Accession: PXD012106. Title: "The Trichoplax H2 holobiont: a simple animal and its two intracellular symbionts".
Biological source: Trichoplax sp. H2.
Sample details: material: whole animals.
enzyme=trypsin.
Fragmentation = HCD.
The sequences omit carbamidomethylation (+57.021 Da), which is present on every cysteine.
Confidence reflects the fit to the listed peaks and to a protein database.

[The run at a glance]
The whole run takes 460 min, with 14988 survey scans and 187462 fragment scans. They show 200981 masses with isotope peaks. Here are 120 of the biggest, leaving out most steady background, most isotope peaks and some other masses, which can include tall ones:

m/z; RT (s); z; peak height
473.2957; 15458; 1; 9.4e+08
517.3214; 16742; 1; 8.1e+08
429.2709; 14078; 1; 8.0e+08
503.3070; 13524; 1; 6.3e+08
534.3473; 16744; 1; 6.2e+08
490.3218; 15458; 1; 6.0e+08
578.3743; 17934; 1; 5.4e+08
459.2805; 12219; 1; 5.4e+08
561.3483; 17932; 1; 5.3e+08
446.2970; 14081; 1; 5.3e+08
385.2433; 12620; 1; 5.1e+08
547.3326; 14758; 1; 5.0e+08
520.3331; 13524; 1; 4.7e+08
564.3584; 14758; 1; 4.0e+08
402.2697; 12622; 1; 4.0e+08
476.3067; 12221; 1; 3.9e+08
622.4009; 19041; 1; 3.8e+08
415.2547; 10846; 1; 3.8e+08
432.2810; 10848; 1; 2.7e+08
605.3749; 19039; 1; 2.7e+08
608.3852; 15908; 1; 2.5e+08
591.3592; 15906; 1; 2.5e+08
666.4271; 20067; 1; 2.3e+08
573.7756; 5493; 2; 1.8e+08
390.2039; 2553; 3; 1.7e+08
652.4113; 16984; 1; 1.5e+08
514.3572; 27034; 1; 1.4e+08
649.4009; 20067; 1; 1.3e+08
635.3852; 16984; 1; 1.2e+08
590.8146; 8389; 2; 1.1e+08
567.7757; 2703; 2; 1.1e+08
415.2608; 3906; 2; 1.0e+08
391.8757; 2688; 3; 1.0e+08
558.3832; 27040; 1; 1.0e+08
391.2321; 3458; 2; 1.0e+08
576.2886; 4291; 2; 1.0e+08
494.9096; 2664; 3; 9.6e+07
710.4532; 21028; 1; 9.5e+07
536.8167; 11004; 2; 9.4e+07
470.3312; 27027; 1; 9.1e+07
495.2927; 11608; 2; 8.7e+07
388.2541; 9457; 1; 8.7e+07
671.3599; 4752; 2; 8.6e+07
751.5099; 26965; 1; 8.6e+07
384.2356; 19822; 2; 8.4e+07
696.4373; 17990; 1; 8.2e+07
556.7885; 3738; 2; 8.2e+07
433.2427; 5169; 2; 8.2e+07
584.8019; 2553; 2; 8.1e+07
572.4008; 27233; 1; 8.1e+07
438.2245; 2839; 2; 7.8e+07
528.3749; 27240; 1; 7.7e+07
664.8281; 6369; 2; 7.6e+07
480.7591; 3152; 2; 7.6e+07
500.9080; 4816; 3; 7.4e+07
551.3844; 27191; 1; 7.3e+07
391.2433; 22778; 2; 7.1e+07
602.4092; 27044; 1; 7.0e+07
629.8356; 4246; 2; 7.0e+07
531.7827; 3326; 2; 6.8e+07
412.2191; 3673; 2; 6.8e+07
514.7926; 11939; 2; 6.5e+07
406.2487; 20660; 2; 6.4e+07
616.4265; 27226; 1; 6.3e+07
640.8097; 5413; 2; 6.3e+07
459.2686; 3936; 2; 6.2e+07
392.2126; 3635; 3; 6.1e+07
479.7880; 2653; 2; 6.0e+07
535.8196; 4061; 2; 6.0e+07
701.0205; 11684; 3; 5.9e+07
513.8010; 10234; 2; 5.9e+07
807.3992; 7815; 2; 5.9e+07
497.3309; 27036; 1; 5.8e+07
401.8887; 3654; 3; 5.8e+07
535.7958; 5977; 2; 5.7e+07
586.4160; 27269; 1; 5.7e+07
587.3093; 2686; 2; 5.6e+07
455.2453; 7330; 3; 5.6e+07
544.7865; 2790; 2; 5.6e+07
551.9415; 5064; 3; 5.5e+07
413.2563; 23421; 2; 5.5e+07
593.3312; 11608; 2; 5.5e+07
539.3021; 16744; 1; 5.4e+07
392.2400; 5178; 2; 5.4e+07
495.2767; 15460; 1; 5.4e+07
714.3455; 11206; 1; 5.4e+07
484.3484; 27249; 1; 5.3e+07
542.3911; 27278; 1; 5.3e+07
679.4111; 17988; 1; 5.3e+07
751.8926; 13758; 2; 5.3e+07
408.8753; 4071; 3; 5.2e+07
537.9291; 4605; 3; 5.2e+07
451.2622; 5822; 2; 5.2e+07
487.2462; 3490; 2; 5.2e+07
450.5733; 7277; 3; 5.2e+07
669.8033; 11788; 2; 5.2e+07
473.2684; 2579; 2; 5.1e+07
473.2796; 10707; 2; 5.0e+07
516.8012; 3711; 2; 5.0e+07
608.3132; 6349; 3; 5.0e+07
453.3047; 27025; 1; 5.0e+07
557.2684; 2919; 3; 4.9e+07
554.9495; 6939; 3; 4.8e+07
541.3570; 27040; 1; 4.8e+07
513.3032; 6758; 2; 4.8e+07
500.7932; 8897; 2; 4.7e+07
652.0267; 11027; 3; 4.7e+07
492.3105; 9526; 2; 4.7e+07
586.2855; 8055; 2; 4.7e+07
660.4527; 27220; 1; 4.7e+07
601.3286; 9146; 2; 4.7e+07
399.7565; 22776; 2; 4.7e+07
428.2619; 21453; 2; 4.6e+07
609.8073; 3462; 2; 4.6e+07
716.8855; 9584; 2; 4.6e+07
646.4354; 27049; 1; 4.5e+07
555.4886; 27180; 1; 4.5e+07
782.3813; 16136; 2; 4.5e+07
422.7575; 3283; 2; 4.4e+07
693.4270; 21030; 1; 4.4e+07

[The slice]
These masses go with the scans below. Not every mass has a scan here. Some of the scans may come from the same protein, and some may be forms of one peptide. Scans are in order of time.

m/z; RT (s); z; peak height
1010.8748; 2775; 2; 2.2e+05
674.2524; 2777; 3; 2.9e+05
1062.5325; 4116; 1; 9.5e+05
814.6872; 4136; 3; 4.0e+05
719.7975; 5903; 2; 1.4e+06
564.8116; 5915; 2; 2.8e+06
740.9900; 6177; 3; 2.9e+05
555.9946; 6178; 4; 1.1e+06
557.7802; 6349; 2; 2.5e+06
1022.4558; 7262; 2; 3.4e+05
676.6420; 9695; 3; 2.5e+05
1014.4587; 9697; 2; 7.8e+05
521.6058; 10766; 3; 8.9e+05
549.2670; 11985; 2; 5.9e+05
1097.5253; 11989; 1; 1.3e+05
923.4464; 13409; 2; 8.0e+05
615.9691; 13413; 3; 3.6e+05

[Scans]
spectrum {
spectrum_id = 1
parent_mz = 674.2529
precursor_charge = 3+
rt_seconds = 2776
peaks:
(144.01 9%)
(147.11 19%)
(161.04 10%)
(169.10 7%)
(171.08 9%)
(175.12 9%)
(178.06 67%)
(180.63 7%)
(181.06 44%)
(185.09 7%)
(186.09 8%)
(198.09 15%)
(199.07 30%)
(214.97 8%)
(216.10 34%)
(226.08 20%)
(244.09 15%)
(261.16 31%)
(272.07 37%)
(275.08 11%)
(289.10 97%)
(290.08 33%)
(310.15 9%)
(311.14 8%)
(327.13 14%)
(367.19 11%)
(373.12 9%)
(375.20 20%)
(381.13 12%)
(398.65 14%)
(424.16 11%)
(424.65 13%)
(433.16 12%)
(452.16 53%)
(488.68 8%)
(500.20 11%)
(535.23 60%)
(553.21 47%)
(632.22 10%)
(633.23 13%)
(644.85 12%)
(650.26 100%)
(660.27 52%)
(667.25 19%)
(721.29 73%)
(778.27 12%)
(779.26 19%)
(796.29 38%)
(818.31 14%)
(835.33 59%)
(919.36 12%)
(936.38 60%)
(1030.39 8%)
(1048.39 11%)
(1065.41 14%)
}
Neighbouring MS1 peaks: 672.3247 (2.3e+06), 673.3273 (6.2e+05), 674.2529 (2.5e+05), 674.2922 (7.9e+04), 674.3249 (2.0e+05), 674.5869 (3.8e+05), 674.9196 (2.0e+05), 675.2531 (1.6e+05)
Peak assignments:
mz,ion
147.11,y1
261.16,y2
375.20,y3
535.23,y4
650.26,y5
721.29,y6
835.33,y7
936.38,y8
289.10,b2
452.16,b3
553.21,b4
667.25,b5
796.29,b6
633.23,y5-NH3
818.31,y7-NH3
919.36,y8-NH3
1048.39,y9-NH3
272.07,b2-NH3
778.27,b6-H2O
779.26,b6-NH3
186.09,internal NA
198.09,internal TN-H2O
216.10,internal TN
226.08,internal NE-H2O
244.09,internal NE
275.08,internal CN
290.08,internal EC
ID: CQYTNECETNADCNNK - 0.99
Source protein: DOMON domain-containing protein (TRIADDRAFT_64351, B3SB41, Trichoplax adhaerens)

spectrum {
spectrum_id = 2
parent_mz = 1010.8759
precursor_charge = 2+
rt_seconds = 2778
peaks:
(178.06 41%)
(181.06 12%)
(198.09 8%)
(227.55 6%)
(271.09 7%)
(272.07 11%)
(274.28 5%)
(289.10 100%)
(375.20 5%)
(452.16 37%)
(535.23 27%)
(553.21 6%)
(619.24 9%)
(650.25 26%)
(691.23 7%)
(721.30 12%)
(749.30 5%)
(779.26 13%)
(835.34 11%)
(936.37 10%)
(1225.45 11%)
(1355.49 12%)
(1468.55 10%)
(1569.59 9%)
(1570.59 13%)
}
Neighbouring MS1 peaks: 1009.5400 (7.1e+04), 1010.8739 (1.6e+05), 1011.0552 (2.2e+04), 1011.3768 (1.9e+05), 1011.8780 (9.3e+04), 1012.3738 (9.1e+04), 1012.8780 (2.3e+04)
Same neutral mass as scan 1, at another charge and at about the same time. Shared peaks include scan 1's b3, b4, y3, y4, y5, y6, y7 and y8.
Peak assignments:
mz,ion
375.20,y3
535.23,y4
650.25,y5
721.30,y6
835.34,y7
936.37,y8
1225.45,y10
1468.55,y12
1569.59,y13
289.10,b2
452.16,b3
553.21,b4
271.09,b2-H2O
272.07,b2-NH3
779.26,b6-NH3
1570.59,y13 iso1
ID: CQYTNECETNADCNNK - 0.99
Source protein: DOMON domain-containing protein (TRIADDRAFT_64351, B3SB41, Trichoplax adhaerens)

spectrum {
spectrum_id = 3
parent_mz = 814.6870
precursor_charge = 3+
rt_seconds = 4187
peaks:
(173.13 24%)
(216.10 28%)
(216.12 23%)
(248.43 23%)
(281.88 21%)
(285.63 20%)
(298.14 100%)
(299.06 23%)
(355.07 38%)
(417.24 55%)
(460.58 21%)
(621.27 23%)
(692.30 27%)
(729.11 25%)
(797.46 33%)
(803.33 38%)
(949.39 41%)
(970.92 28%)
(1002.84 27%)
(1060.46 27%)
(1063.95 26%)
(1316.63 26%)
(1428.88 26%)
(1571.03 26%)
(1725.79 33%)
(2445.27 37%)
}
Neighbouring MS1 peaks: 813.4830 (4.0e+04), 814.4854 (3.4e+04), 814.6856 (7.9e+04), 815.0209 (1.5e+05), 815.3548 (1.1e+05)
Peak assignments: nothing assigned
ID: no reliable match

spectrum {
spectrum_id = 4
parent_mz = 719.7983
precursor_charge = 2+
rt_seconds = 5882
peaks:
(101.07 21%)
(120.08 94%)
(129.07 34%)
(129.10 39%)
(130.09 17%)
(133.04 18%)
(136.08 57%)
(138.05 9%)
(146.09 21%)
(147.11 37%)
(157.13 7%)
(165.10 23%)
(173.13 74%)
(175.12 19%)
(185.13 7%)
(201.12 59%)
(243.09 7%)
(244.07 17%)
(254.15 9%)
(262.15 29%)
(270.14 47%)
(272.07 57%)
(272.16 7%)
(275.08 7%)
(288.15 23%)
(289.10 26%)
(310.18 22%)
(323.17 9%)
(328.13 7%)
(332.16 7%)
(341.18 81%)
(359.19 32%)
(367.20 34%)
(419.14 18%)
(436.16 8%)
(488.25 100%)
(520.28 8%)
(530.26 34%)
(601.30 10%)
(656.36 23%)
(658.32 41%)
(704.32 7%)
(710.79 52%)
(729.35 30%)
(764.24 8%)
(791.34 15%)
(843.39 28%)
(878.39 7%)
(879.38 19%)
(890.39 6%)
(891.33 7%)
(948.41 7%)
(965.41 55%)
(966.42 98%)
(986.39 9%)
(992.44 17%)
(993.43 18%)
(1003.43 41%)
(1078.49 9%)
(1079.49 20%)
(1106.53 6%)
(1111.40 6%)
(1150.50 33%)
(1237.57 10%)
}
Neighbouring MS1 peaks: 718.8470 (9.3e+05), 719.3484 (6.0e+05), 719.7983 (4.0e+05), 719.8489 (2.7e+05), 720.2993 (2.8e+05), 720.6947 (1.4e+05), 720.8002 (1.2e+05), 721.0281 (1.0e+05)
Peak assignments:
mz,ion
147.11,y1
310.18,y2
367.20,y3
530.26,y4
601.30,y5
658.32,y6
729.35,y7
843.39,y8
1003.43,y9
1150.50,y10
289.10,b2
436.16,b3
129.10,y1-H2O
130.09,y1-NH3
986.39,y9-NH3
272.07,b2-NH3
419.14,b3-NH3
764.24,b6-NH3
891.33,b8-H2O
1111.40,b10-H2O
101.07,a1
710.79,prec-H2O^2
129.07,internal AG
275.08,internal CN
120.08,imm. F
133.04,imm. C(cam)
136.08,imm. Y
ID: QCFCNAGAYGYK - 0.99
Source protein: DOMON domain-containing protein (TRIADDRAFT_64351, B3SB41, Trichoplax adhaerens)
Likely interfering peptide: SLSAISSSTDPESR [z=2] - y1 175.12, b2 201.12, y2 262.15, b3 288.15, b4 359.19, y4 488.25, y6 704.32, y8 878.39, y9 965.41, y10 1078.49

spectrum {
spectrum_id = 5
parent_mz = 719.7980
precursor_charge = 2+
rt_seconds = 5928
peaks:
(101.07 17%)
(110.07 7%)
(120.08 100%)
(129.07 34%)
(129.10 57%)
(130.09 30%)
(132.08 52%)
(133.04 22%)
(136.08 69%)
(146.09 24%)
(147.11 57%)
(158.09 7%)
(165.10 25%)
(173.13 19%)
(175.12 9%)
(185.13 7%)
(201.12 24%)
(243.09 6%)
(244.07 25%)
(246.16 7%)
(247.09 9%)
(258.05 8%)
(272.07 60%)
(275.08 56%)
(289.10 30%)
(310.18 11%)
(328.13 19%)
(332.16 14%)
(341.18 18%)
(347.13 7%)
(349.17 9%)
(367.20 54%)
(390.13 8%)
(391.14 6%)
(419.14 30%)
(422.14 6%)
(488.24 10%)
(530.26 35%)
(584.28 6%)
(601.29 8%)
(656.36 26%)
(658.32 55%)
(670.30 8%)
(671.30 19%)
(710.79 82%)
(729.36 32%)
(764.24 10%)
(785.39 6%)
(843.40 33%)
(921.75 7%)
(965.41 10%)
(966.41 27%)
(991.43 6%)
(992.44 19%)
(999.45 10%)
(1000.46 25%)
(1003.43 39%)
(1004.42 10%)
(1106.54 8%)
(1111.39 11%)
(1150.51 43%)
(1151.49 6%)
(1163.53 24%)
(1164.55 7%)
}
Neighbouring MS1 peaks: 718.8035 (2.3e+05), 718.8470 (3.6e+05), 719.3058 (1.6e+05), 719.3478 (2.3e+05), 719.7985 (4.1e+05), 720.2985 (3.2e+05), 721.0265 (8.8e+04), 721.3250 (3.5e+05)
Same precursor as scan 4. Recurring here: that scan's y3, y4, y5, y6, y7, y8, y9 and y10.
Peak assignments:
mz,ion
147.11,y1
310.18,y2
367.20,y3
530.26,y4
601.29,y5
658.32,y6
729.36,y7
843.40,y8
1003.43,y9
1150.51,y10
289.10,b2
129.10,y1-H2O
130.09,y1-NH3
584.28,y5-NH3
272.07,b2-NH3
419.14,b3-NH3
764.24,b6-NH3
1111.39,b10-H2O
101.07,a1
710.79,prec-H2O^2
129.07,internal AG
247.09,internal CN-CO
275.08,internal CN
120.08,imm. F
133.04,imm. C(cam)
136.08,imm. Y
ID: QCFCNAGAYGYK - 0.99
Source protein: DOMON domain-containing protein (TRIADDRAFT_64351, B3SB41, Trichoplax adhaerens)

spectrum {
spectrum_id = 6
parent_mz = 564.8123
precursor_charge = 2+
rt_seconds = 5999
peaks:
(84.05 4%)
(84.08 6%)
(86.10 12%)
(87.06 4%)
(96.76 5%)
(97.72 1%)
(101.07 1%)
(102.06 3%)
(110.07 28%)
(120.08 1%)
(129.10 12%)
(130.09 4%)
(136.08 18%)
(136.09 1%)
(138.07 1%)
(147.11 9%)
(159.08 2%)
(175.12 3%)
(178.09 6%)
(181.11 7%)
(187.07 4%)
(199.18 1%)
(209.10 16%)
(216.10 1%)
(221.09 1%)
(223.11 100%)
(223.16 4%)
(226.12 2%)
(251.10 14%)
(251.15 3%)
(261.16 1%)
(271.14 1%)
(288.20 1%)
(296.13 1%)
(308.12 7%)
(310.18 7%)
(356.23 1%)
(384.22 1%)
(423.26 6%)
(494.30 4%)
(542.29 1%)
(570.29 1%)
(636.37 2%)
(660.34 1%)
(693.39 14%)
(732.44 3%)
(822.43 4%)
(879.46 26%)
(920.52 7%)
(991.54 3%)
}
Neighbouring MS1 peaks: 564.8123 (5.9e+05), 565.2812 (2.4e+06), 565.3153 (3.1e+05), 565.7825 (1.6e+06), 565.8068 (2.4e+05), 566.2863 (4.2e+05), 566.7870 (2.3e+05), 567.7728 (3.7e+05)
Peak assignments:
mz,ion
175.12,y1
288.20,y2
732.44,y6
920.52,y8
991.54,y9
209.10,b2
296.13,b3
181.11,a2
86.10,imm. L/I
110.07,imm. H
120.08,imm. F
ID: HASTPFVTIR - 0.99
Source protein: DOMON domain-containing protein (TRIADDRAFT_64351, B3SB41, Trichoplax adhaerens)
Likely interfering peptide: SYGEGAAALYK [z=2] - y1 147.11, b2 251.10, b3 308.12, y2 310.18, y3 423.26, y4 494.30, y6 636.37, y7 693.39, y9 879.46

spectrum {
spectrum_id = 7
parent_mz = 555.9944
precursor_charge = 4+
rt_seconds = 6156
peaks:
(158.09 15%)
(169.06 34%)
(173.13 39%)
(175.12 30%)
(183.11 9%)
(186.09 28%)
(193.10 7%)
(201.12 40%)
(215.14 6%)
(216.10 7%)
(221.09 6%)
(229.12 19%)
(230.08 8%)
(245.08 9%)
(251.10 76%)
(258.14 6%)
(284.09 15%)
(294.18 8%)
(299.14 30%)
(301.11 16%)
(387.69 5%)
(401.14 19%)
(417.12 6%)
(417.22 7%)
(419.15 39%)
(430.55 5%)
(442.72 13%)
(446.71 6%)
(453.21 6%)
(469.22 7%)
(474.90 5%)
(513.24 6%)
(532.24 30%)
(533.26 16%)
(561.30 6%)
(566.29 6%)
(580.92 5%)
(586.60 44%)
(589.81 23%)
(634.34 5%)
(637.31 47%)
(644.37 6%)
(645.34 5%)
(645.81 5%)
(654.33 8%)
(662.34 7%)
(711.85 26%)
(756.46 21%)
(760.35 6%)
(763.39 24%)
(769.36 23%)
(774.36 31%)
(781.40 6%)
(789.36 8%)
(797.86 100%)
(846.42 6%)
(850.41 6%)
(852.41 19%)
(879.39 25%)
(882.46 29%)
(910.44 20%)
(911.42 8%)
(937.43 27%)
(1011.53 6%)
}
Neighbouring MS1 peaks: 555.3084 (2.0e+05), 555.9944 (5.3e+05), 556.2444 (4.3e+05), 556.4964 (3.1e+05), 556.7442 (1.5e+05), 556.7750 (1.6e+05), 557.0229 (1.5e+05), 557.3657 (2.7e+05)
Peak assignments:
mz,ion
175.12,y1
417.22,y3
637.31,y5
774.36,y6
387.69,y6^2
937.43,y7
469.22,y7^2
533.26,y8^2
589.81,y9^2
654.33,y10^2
711.85,y11^2
474.90,y11^3
769.36,y12^2
513.24,y12^3
797.86,y13^2
532.24,y13^3
879.39,y14^2
586.60,y14^3
186.09,b2
301.11,b3
645.81,y10-NH3^2
760.35,y12-H2O^2
789.36,y13-NH3^2
169.06,b2-NH3
284.09,b3-NH3
158.09,a2
193.10,internal YG-CO
221.09,internal YG
230.08,internal ND
245.08,internal DE
417.12,internal GDDE
ID: ANDYYGDDELKYHGYQNR - 0.99
Source protein: DOMON domain-containing protein (TRIADDRAFT_64351, B3SB41, Trichoplax adhaerens)

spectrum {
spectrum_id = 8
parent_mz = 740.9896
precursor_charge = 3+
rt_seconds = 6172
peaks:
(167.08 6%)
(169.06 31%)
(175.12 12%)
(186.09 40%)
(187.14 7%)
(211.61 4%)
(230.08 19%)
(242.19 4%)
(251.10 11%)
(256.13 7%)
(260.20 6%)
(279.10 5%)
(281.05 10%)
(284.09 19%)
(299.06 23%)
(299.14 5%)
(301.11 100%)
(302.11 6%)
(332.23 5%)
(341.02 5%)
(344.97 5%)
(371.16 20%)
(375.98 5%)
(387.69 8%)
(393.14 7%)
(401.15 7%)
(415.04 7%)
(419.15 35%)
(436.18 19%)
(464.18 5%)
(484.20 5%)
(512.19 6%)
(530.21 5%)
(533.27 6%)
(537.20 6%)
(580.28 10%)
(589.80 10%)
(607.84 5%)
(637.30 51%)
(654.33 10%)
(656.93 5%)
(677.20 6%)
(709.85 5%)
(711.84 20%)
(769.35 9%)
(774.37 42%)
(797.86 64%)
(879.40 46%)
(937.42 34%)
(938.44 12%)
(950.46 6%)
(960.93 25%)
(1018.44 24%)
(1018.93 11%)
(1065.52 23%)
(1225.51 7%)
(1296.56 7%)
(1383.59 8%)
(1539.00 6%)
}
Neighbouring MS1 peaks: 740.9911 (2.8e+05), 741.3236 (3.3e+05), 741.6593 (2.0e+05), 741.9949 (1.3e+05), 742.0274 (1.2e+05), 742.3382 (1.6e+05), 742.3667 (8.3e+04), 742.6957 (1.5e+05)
The same neutral mass as scan 7, at another charge and at about the same time. The peaks in common include scan 7's y7, y8^2, y9^2, y10^2, y11^2, y12^2, y13^2 and y14^2.
Peak assignments:
mz,ion
175.12,y1
580.28,y4
637.30,y5
774.37,y6
387.69,y6^2
937.42,y7
1065.52,y8
533.27,y8^2
589.80,y9^2
654.33,y10^2
711.84,y11^2
769.35,y12^2
797.86,y13^2
879.40,y14^2
960.93,y15^2
1018.44,y16^2
186.09,b2
301.11,b3
464.18,b4
169.06,b2-NH3
284.09,b3-NH3
436.18,a4
230.08,internal ND
242.19,internal LK
251.10,internal DY-CO
279.10,internal DY
393.14,internal NDY
ID: ANDYYGDDELKYHGYQNR - 0.99
Source protein: DOMON domain-containing protein (TRIADDRAFT_64351, B3SB41, Trichoplax adhaerens)

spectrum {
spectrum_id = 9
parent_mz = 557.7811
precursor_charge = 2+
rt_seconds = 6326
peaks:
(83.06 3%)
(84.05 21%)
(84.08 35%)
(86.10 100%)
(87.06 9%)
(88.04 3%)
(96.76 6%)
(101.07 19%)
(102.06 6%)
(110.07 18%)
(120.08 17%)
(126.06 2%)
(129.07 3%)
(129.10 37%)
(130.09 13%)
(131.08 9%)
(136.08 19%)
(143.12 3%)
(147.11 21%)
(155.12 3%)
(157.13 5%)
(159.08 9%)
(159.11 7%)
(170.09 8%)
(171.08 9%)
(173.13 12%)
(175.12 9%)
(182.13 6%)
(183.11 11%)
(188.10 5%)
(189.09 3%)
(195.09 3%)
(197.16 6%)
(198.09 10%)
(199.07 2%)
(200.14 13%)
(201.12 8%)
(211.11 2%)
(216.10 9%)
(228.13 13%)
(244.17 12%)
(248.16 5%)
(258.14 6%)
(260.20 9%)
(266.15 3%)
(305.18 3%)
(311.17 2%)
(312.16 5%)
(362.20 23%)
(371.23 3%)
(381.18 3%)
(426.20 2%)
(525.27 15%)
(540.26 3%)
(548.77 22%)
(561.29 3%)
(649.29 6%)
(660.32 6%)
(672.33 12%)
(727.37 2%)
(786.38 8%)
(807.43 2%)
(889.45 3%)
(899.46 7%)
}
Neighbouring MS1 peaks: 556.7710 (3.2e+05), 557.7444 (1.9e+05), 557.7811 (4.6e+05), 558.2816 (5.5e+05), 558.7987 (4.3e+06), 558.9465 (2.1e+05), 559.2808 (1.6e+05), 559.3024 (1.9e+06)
Peak assignments:
mz,ion
147.11,y1
248.16,y2
305.18,y3
362.20,y4
525.27,y5
672.33,y6
786.38,y7
899.46,y8
216.10,b2
129.10,y1-H2O
130.09,y1-NH3
198.09,b2-H2O
199.07,b2-NH3
311.17,b3-H2O
312.16,b3-NH3
426.20,b4-NH3
101.07,a1
188.10,a2
548.77,prec-H2O^2
131.08,internal GT-CO
159.08,internal GT
173.13,internal SL-CO
183.11,internal SL-H2O
200.14,internal LN-CO
201.12,internal SL
228.13,internal LN
84.05,imm. Q-NH3
84.08,imm. K-NH3
86.10,imm. L/I
87.06,imm. N
120.08,imm. F
136.08,imm. Y
ID: QSLNFYGGTK - 0.99
Source protein: DOMON domain-containing protein (TRIADDRAFT_64351, B3SB41, Trichoplax adhaerens)

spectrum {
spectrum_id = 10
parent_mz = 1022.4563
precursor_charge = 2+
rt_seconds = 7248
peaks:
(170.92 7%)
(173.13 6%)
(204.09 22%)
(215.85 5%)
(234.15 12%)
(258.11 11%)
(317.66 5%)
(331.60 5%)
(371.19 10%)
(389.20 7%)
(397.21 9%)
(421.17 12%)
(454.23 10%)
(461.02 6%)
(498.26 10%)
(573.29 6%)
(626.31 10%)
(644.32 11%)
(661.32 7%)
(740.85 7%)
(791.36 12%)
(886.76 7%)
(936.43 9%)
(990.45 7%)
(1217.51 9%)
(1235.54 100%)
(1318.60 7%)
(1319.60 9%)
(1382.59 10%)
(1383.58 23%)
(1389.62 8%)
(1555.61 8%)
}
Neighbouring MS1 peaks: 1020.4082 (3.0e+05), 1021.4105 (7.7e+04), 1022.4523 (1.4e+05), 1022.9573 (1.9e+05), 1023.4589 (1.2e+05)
Peak assignments:
mz,ion
234.15,y2
397.21,y3
498.26,y4
661.32,y5
936.43,y8
1235.54,y11
1382.59,y12
389.20,b4
1383.58,b14
1217.51,y11-H2O
1389.62,y13-CH4SO
258.11,b3-H2O
371.19,b4-H2O
573.29,b6-H2O
644.32,b7-H2O
791.36,b8-H2O
1319.60,b14-CH4SO
990.45,prec-CH4SO^2
421.17,internal TTAM[+15.9949]
ID: TSSLTTAM[+15.9949]PSDTSSYTYSK - 0.90
Source protein: DOMON domain-containing protein (TRIADDRAFT_64351, B3SB41, Trichoplax adhaerens)

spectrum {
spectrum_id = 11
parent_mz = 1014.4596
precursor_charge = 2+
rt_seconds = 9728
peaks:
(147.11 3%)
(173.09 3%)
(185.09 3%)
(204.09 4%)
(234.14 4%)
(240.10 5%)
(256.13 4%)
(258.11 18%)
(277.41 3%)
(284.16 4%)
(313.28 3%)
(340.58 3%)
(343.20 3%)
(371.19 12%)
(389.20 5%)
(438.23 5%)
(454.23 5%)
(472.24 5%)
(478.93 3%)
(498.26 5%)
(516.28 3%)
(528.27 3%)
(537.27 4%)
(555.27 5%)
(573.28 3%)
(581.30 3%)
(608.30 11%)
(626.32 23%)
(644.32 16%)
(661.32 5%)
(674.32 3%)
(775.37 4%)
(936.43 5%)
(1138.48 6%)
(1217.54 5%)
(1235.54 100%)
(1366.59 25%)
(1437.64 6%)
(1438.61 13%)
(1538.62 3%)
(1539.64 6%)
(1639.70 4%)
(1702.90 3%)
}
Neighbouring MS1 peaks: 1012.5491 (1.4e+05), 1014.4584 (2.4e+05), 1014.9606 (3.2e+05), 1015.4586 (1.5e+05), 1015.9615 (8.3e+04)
Against scan 10, this peptide measures about 15.99 Da lighter. Recurring here: that scan's b4, y2, y4, y5, y8 and y11. Moved by the same mass: that scan's y12 to 1366.59.
Peak assignments:
mz,ion
147.11,y1
234.14,y2
498.26,y4
661.32,y5
936.43,y8
1138.48,y10
1235.54,y11
1366.59,y12
1437.64,y13
1639.70,y15
389.20,b4
1217.54,y11-H2O
258.11,b3-H2O
371.19,b4-H2O
472.24,b5-H2O
573.28,b6-H2O
644.32,b7-H2O
775.37,b8-H2O
173.09,internal TA
185.09,internal PS
ID: TSSLTTAMPSDTSSYTYSK - 0.99
Source protein: DOMON domain-containing protein (TRIADDRAFT_64351, B3SB41, Trichoplax adhaerens)

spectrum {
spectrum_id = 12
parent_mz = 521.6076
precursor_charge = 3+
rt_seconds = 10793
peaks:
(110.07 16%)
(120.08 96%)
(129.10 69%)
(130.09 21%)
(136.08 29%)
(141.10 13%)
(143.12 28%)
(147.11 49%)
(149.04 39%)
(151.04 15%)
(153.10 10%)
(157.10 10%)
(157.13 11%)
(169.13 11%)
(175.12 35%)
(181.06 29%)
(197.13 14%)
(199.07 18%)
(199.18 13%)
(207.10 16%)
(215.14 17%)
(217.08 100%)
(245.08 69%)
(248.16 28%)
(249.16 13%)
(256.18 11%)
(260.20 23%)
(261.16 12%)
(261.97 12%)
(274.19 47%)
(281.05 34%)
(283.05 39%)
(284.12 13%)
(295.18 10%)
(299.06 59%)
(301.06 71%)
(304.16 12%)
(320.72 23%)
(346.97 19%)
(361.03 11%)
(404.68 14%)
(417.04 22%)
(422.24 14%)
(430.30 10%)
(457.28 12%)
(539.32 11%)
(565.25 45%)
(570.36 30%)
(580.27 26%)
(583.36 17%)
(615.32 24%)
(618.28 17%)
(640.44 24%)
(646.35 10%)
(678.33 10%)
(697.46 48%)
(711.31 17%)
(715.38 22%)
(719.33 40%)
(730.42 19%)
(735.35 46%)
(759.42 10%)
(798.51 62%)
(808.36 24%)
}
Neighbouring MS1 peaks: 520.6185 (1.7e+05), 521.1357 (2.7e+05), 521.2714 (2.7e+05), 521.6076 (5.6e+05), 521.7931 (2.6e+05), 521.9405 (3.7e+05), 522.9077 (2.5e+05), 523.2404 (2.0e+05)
Peak assignments:
mz,ion
147.11,y1
248.16,y2
565.25,y5
678.33,y6
735.35,y7
217.08,b2
715.38,b6
129.10,y1-H2O
130.09,y1-NH3
199.07,b2-H2O
ID: TDKWIALGISDDTK - 0.99
Source protein: DOMON domain-containing protein (TRIADDRAFT_64351, B3SB41, Trichoplax adhaerens)

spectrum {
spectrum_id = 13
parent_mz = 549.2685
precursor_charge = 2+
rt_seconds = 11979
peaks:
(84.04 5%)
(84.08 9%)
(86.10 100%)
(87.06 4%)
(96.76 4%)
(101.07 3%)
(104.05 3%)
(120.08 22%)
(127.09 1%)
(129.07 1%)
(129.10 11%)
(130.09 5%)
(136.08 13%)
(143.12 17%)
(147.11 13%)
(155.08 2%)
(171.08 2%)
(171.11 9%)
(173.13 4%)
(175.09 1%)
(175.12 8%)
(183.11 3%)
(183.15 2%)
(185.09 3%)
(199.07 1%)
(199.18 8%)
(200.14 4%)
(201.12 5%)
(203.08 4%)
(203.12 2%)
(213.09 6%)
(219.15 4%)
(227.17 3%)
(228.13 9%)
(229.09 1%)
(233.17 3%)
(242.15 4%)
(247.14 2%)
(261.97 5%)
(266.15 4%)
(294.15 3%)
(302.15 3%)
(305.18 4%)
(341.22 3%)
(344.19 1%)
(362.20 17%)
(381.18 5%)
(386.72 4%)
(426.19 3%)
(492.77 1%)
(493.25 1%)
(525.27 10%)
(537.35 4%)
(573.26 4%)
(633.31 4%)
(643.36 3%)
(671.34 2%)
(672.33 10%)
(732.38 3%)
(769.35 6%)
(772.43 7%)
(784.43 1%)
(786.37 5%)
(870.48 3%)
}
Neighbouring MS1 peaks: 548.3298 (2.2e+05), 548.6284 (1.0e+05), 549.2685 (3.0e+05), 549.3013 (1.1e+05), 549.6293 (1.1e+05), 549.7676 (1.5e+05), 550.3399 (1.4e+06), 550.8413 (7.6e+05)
Relative to scan 9, this peptide measures about 17.03 Da lighter. Recurring here: scan 9's y1, y3, y4, y5, y6 and y7. Shifted by that mass: scan 9's b2 to 199.07.
Peak assignments:
mz,ion
147.11,y1
305.18,y3
362.20,y4
525.27,y5
672.33,y6
786.37,y7
199.07,b2
426.19,b4
573.26,b5
129.10,y1-H2O
130.09,y1-NH3
344.19,y4-H2O
769.35,y7-NH3
294.15,b3-H2O
84.04,a1
171.08,a2
173.13,internal SL-CO
183.11,internal SL-H2O
200.14,internal LN-CO
201.12,internal SL
228.13,internal LN
84.08,imm. K-NH3
86.10,imm. L/I
87.06,imm. N
101.07,imm. Q
120.08,imm. F
136.08,imm. Y
ID: [-17.0265]-QSLNFYGGTK - 0.99
Source protein: DOMON domain-containing protein (TRIADDRAFT_64351, B3SB41, Trichoplax adhaerens)

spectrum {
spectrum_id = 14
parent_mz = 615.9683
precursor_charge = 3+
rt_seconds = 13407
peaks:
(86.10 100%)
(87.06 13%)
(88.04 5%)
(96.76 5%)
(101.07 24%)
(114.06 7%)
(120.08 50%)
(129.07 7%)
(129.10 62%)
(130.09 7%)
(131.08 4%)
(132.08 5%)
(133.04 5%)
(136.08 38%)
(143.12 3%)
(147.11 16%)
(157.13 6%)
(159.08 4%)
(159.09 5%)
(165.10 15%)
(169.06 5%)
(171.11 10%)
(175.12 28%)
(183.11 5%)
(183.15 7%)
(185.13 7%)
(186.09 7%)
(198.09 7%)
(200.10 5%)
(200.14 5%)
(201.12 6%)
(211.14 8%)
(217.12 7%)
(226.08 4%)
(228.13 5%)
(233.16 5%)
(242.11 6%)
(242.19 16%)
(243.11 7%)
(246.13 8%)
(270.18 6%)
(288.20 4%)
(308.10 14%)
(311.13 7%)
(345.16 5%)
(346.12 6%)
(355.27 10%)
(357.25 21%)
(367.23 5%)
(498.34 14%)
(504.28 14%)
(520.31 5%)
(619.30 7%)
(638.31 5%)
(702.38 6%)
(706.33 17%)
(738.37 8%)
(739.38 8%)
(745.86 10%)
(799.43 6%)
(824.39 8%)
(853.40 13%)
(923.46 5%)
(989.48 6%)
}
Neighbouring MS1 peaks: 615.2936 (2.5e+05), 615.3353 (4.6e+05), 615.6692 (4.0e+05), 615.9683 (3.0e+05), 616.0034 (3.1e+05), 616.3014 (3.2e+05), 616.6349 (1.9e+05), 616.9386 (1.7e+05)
Peak assignments:
mz,ion
147.11,y1
357.25,y3
520.31,y4
186.09,b2
346.12,b3
129.10,y1-H2O
130.09,y1-NH3
169.06,b2-NH3
345.16,internal CIA
86.10,imm. L/I
87.06,imm. N
88.04,imm. D
101.07,imm. Q
133.04,imm. C(cam)
136.08,imm. Y
ID: GQCIAINQDYYYPLK - 0.90
Source protein: DOMON domain-containing protein (TRIADDRAFT_64351, B3SB41, Trichoplax adhaerens)
Likely interfering peptide: LKIPPSINQFSDTLDR [z=3] - y1 175.12, b2 242.19, b3 355.27, y4 504.28, y5 619.30, y6 706.33, y7 853.40

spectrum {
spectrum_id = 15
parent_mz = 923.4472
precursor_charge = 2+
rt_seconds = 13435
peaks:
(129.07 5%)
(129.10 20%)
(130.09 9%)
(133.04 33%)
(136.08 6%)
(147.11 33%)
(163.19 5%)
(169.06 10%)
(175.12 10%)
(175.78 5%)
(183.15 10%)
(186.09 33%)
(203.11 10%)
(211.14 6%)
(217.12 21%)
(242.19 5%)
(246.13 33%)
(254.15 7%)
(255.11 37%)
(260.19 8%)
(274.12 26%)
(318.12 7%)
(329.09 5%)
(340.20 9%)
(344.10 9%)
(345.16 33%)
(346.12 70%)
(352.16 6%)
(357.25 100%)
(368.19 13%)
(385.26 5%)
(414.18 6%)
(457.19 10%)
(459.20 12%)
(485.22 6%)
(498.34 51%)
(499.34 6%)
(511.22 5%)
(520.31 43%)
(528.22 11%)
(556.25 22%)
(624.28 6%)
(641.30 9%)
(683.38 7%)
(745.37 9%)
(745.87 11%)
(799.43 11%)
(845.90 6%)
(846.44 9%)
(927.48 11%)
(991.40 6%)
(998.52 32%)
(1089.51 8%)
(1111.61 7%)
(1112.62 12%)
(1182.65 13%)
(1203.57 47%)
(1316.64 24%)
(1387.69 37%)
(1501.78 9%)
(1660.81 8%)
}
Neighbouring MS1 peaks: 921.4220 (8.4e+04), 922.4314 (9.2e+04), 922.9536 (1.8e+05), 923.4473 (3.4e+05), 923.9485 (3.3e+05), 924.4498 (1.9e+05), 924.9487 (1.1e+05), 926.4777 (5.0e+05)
Same neutral mass as scan 14, at another charge and at about the same time. The peaks in common include scan 14's b2, b3, y1, y3 and y4.
Peak assignments:
mz,ion
147.11,y1
260.19,y2
357.25,y3
520.31,y4
683.38,y5
846.44,y6
1203.57,y9
1387.69,y11
1660.81,y13
186.09,b2
346.12,b3
459.20,b4
129.10,y1-H2O
130.09,y1-NH3
242.19,y2-H2O
169.06,b2-NH3
329.09,b3-NH3
318.12,a3
183.15,internal PL-CO
211.14,internal PL
246.13,internal CI-CO
274.12,internal CI
345.16,internal CIA
133.04,imm. C(cam)
136.08,imm. Y
ID: GQCIAINQDYYYPLK - 0.99
Source protein: DOMON domain-containing protein (TRIADDRAFT_64351, B3SB41, Trichoplax adhaerens)

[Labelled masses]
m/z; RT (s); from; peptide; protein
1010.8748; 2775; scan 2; CQYTNECETNADCNNK; DOMON domain-containing protein (B3SB41)
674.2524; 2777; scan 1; CQYTNECETNADCNNK; DOMON domain-containing protein (B3SB41)
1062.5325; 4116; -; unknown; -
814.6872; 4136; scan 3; unknown; -
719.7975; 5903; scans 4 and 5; QCFCNAGAYGYK; DOMON domain-containing protein (B3SB41)
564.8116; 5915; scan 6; HASTPFVTIR; DOMON domain-containing protein (B3SB41)
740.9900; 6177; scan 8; ANDYYGDDELKYHGYQNR; DOMON domain-containing protein (B3SB41)
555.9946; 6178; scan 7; ANDYYGDDELKYHGYQNR; DOMON domain-containing protein (B3SB41)
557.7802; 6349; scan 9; QSLNFYGGTK; DOMON domain-containing protein (B3SB41)
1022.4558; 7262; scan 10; TSSLTTAM[+15.9949]PSDTSSYTYSK; DOMON domain-containing protein (B3SB41)
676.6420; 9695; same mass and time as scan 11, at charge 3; TSSLTTAMPSDTSSYTYSK; DOMON domain-containing protein (B3SB41)
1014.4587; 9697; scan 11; TSSLTTAMPSDTSSYTYSK; DOMON domain-containing protein (B3SB41)
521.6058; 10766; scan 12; TDKWIALGISDDTK; DOMON domain-containing protein (B3SB41)
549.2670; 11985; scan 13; [-17.0265]-QSLNFYGGTK; DOMON domain-containing protein (B3SB41)
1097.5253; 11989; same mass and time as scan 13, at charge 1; [-17.0265]-QSLNFYGGTK; DOMON domain-containing protein (B3SB41)
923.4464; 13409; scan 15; GQCIAINQDYYYPLK; DOMON domain-containing protein (B3SB41)
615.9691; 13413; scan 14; GQCIAINQDYYYPLK; DOMON domain-containing protein (B3SB41)

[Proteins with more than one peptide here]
- Scans 1, 2, 4, 5, 6, 7, 8, 9, 10, 11, 12, 13, 14 and 15: 8 peptides of DOMON domain-containing protein (TRIADDRAFT_64351, B3SB41, Trichoplax adhaerens). These scans cover residues 196-238, 242-260, 550-567, 570-579, 620-633 and 725-734 of its 776 residues.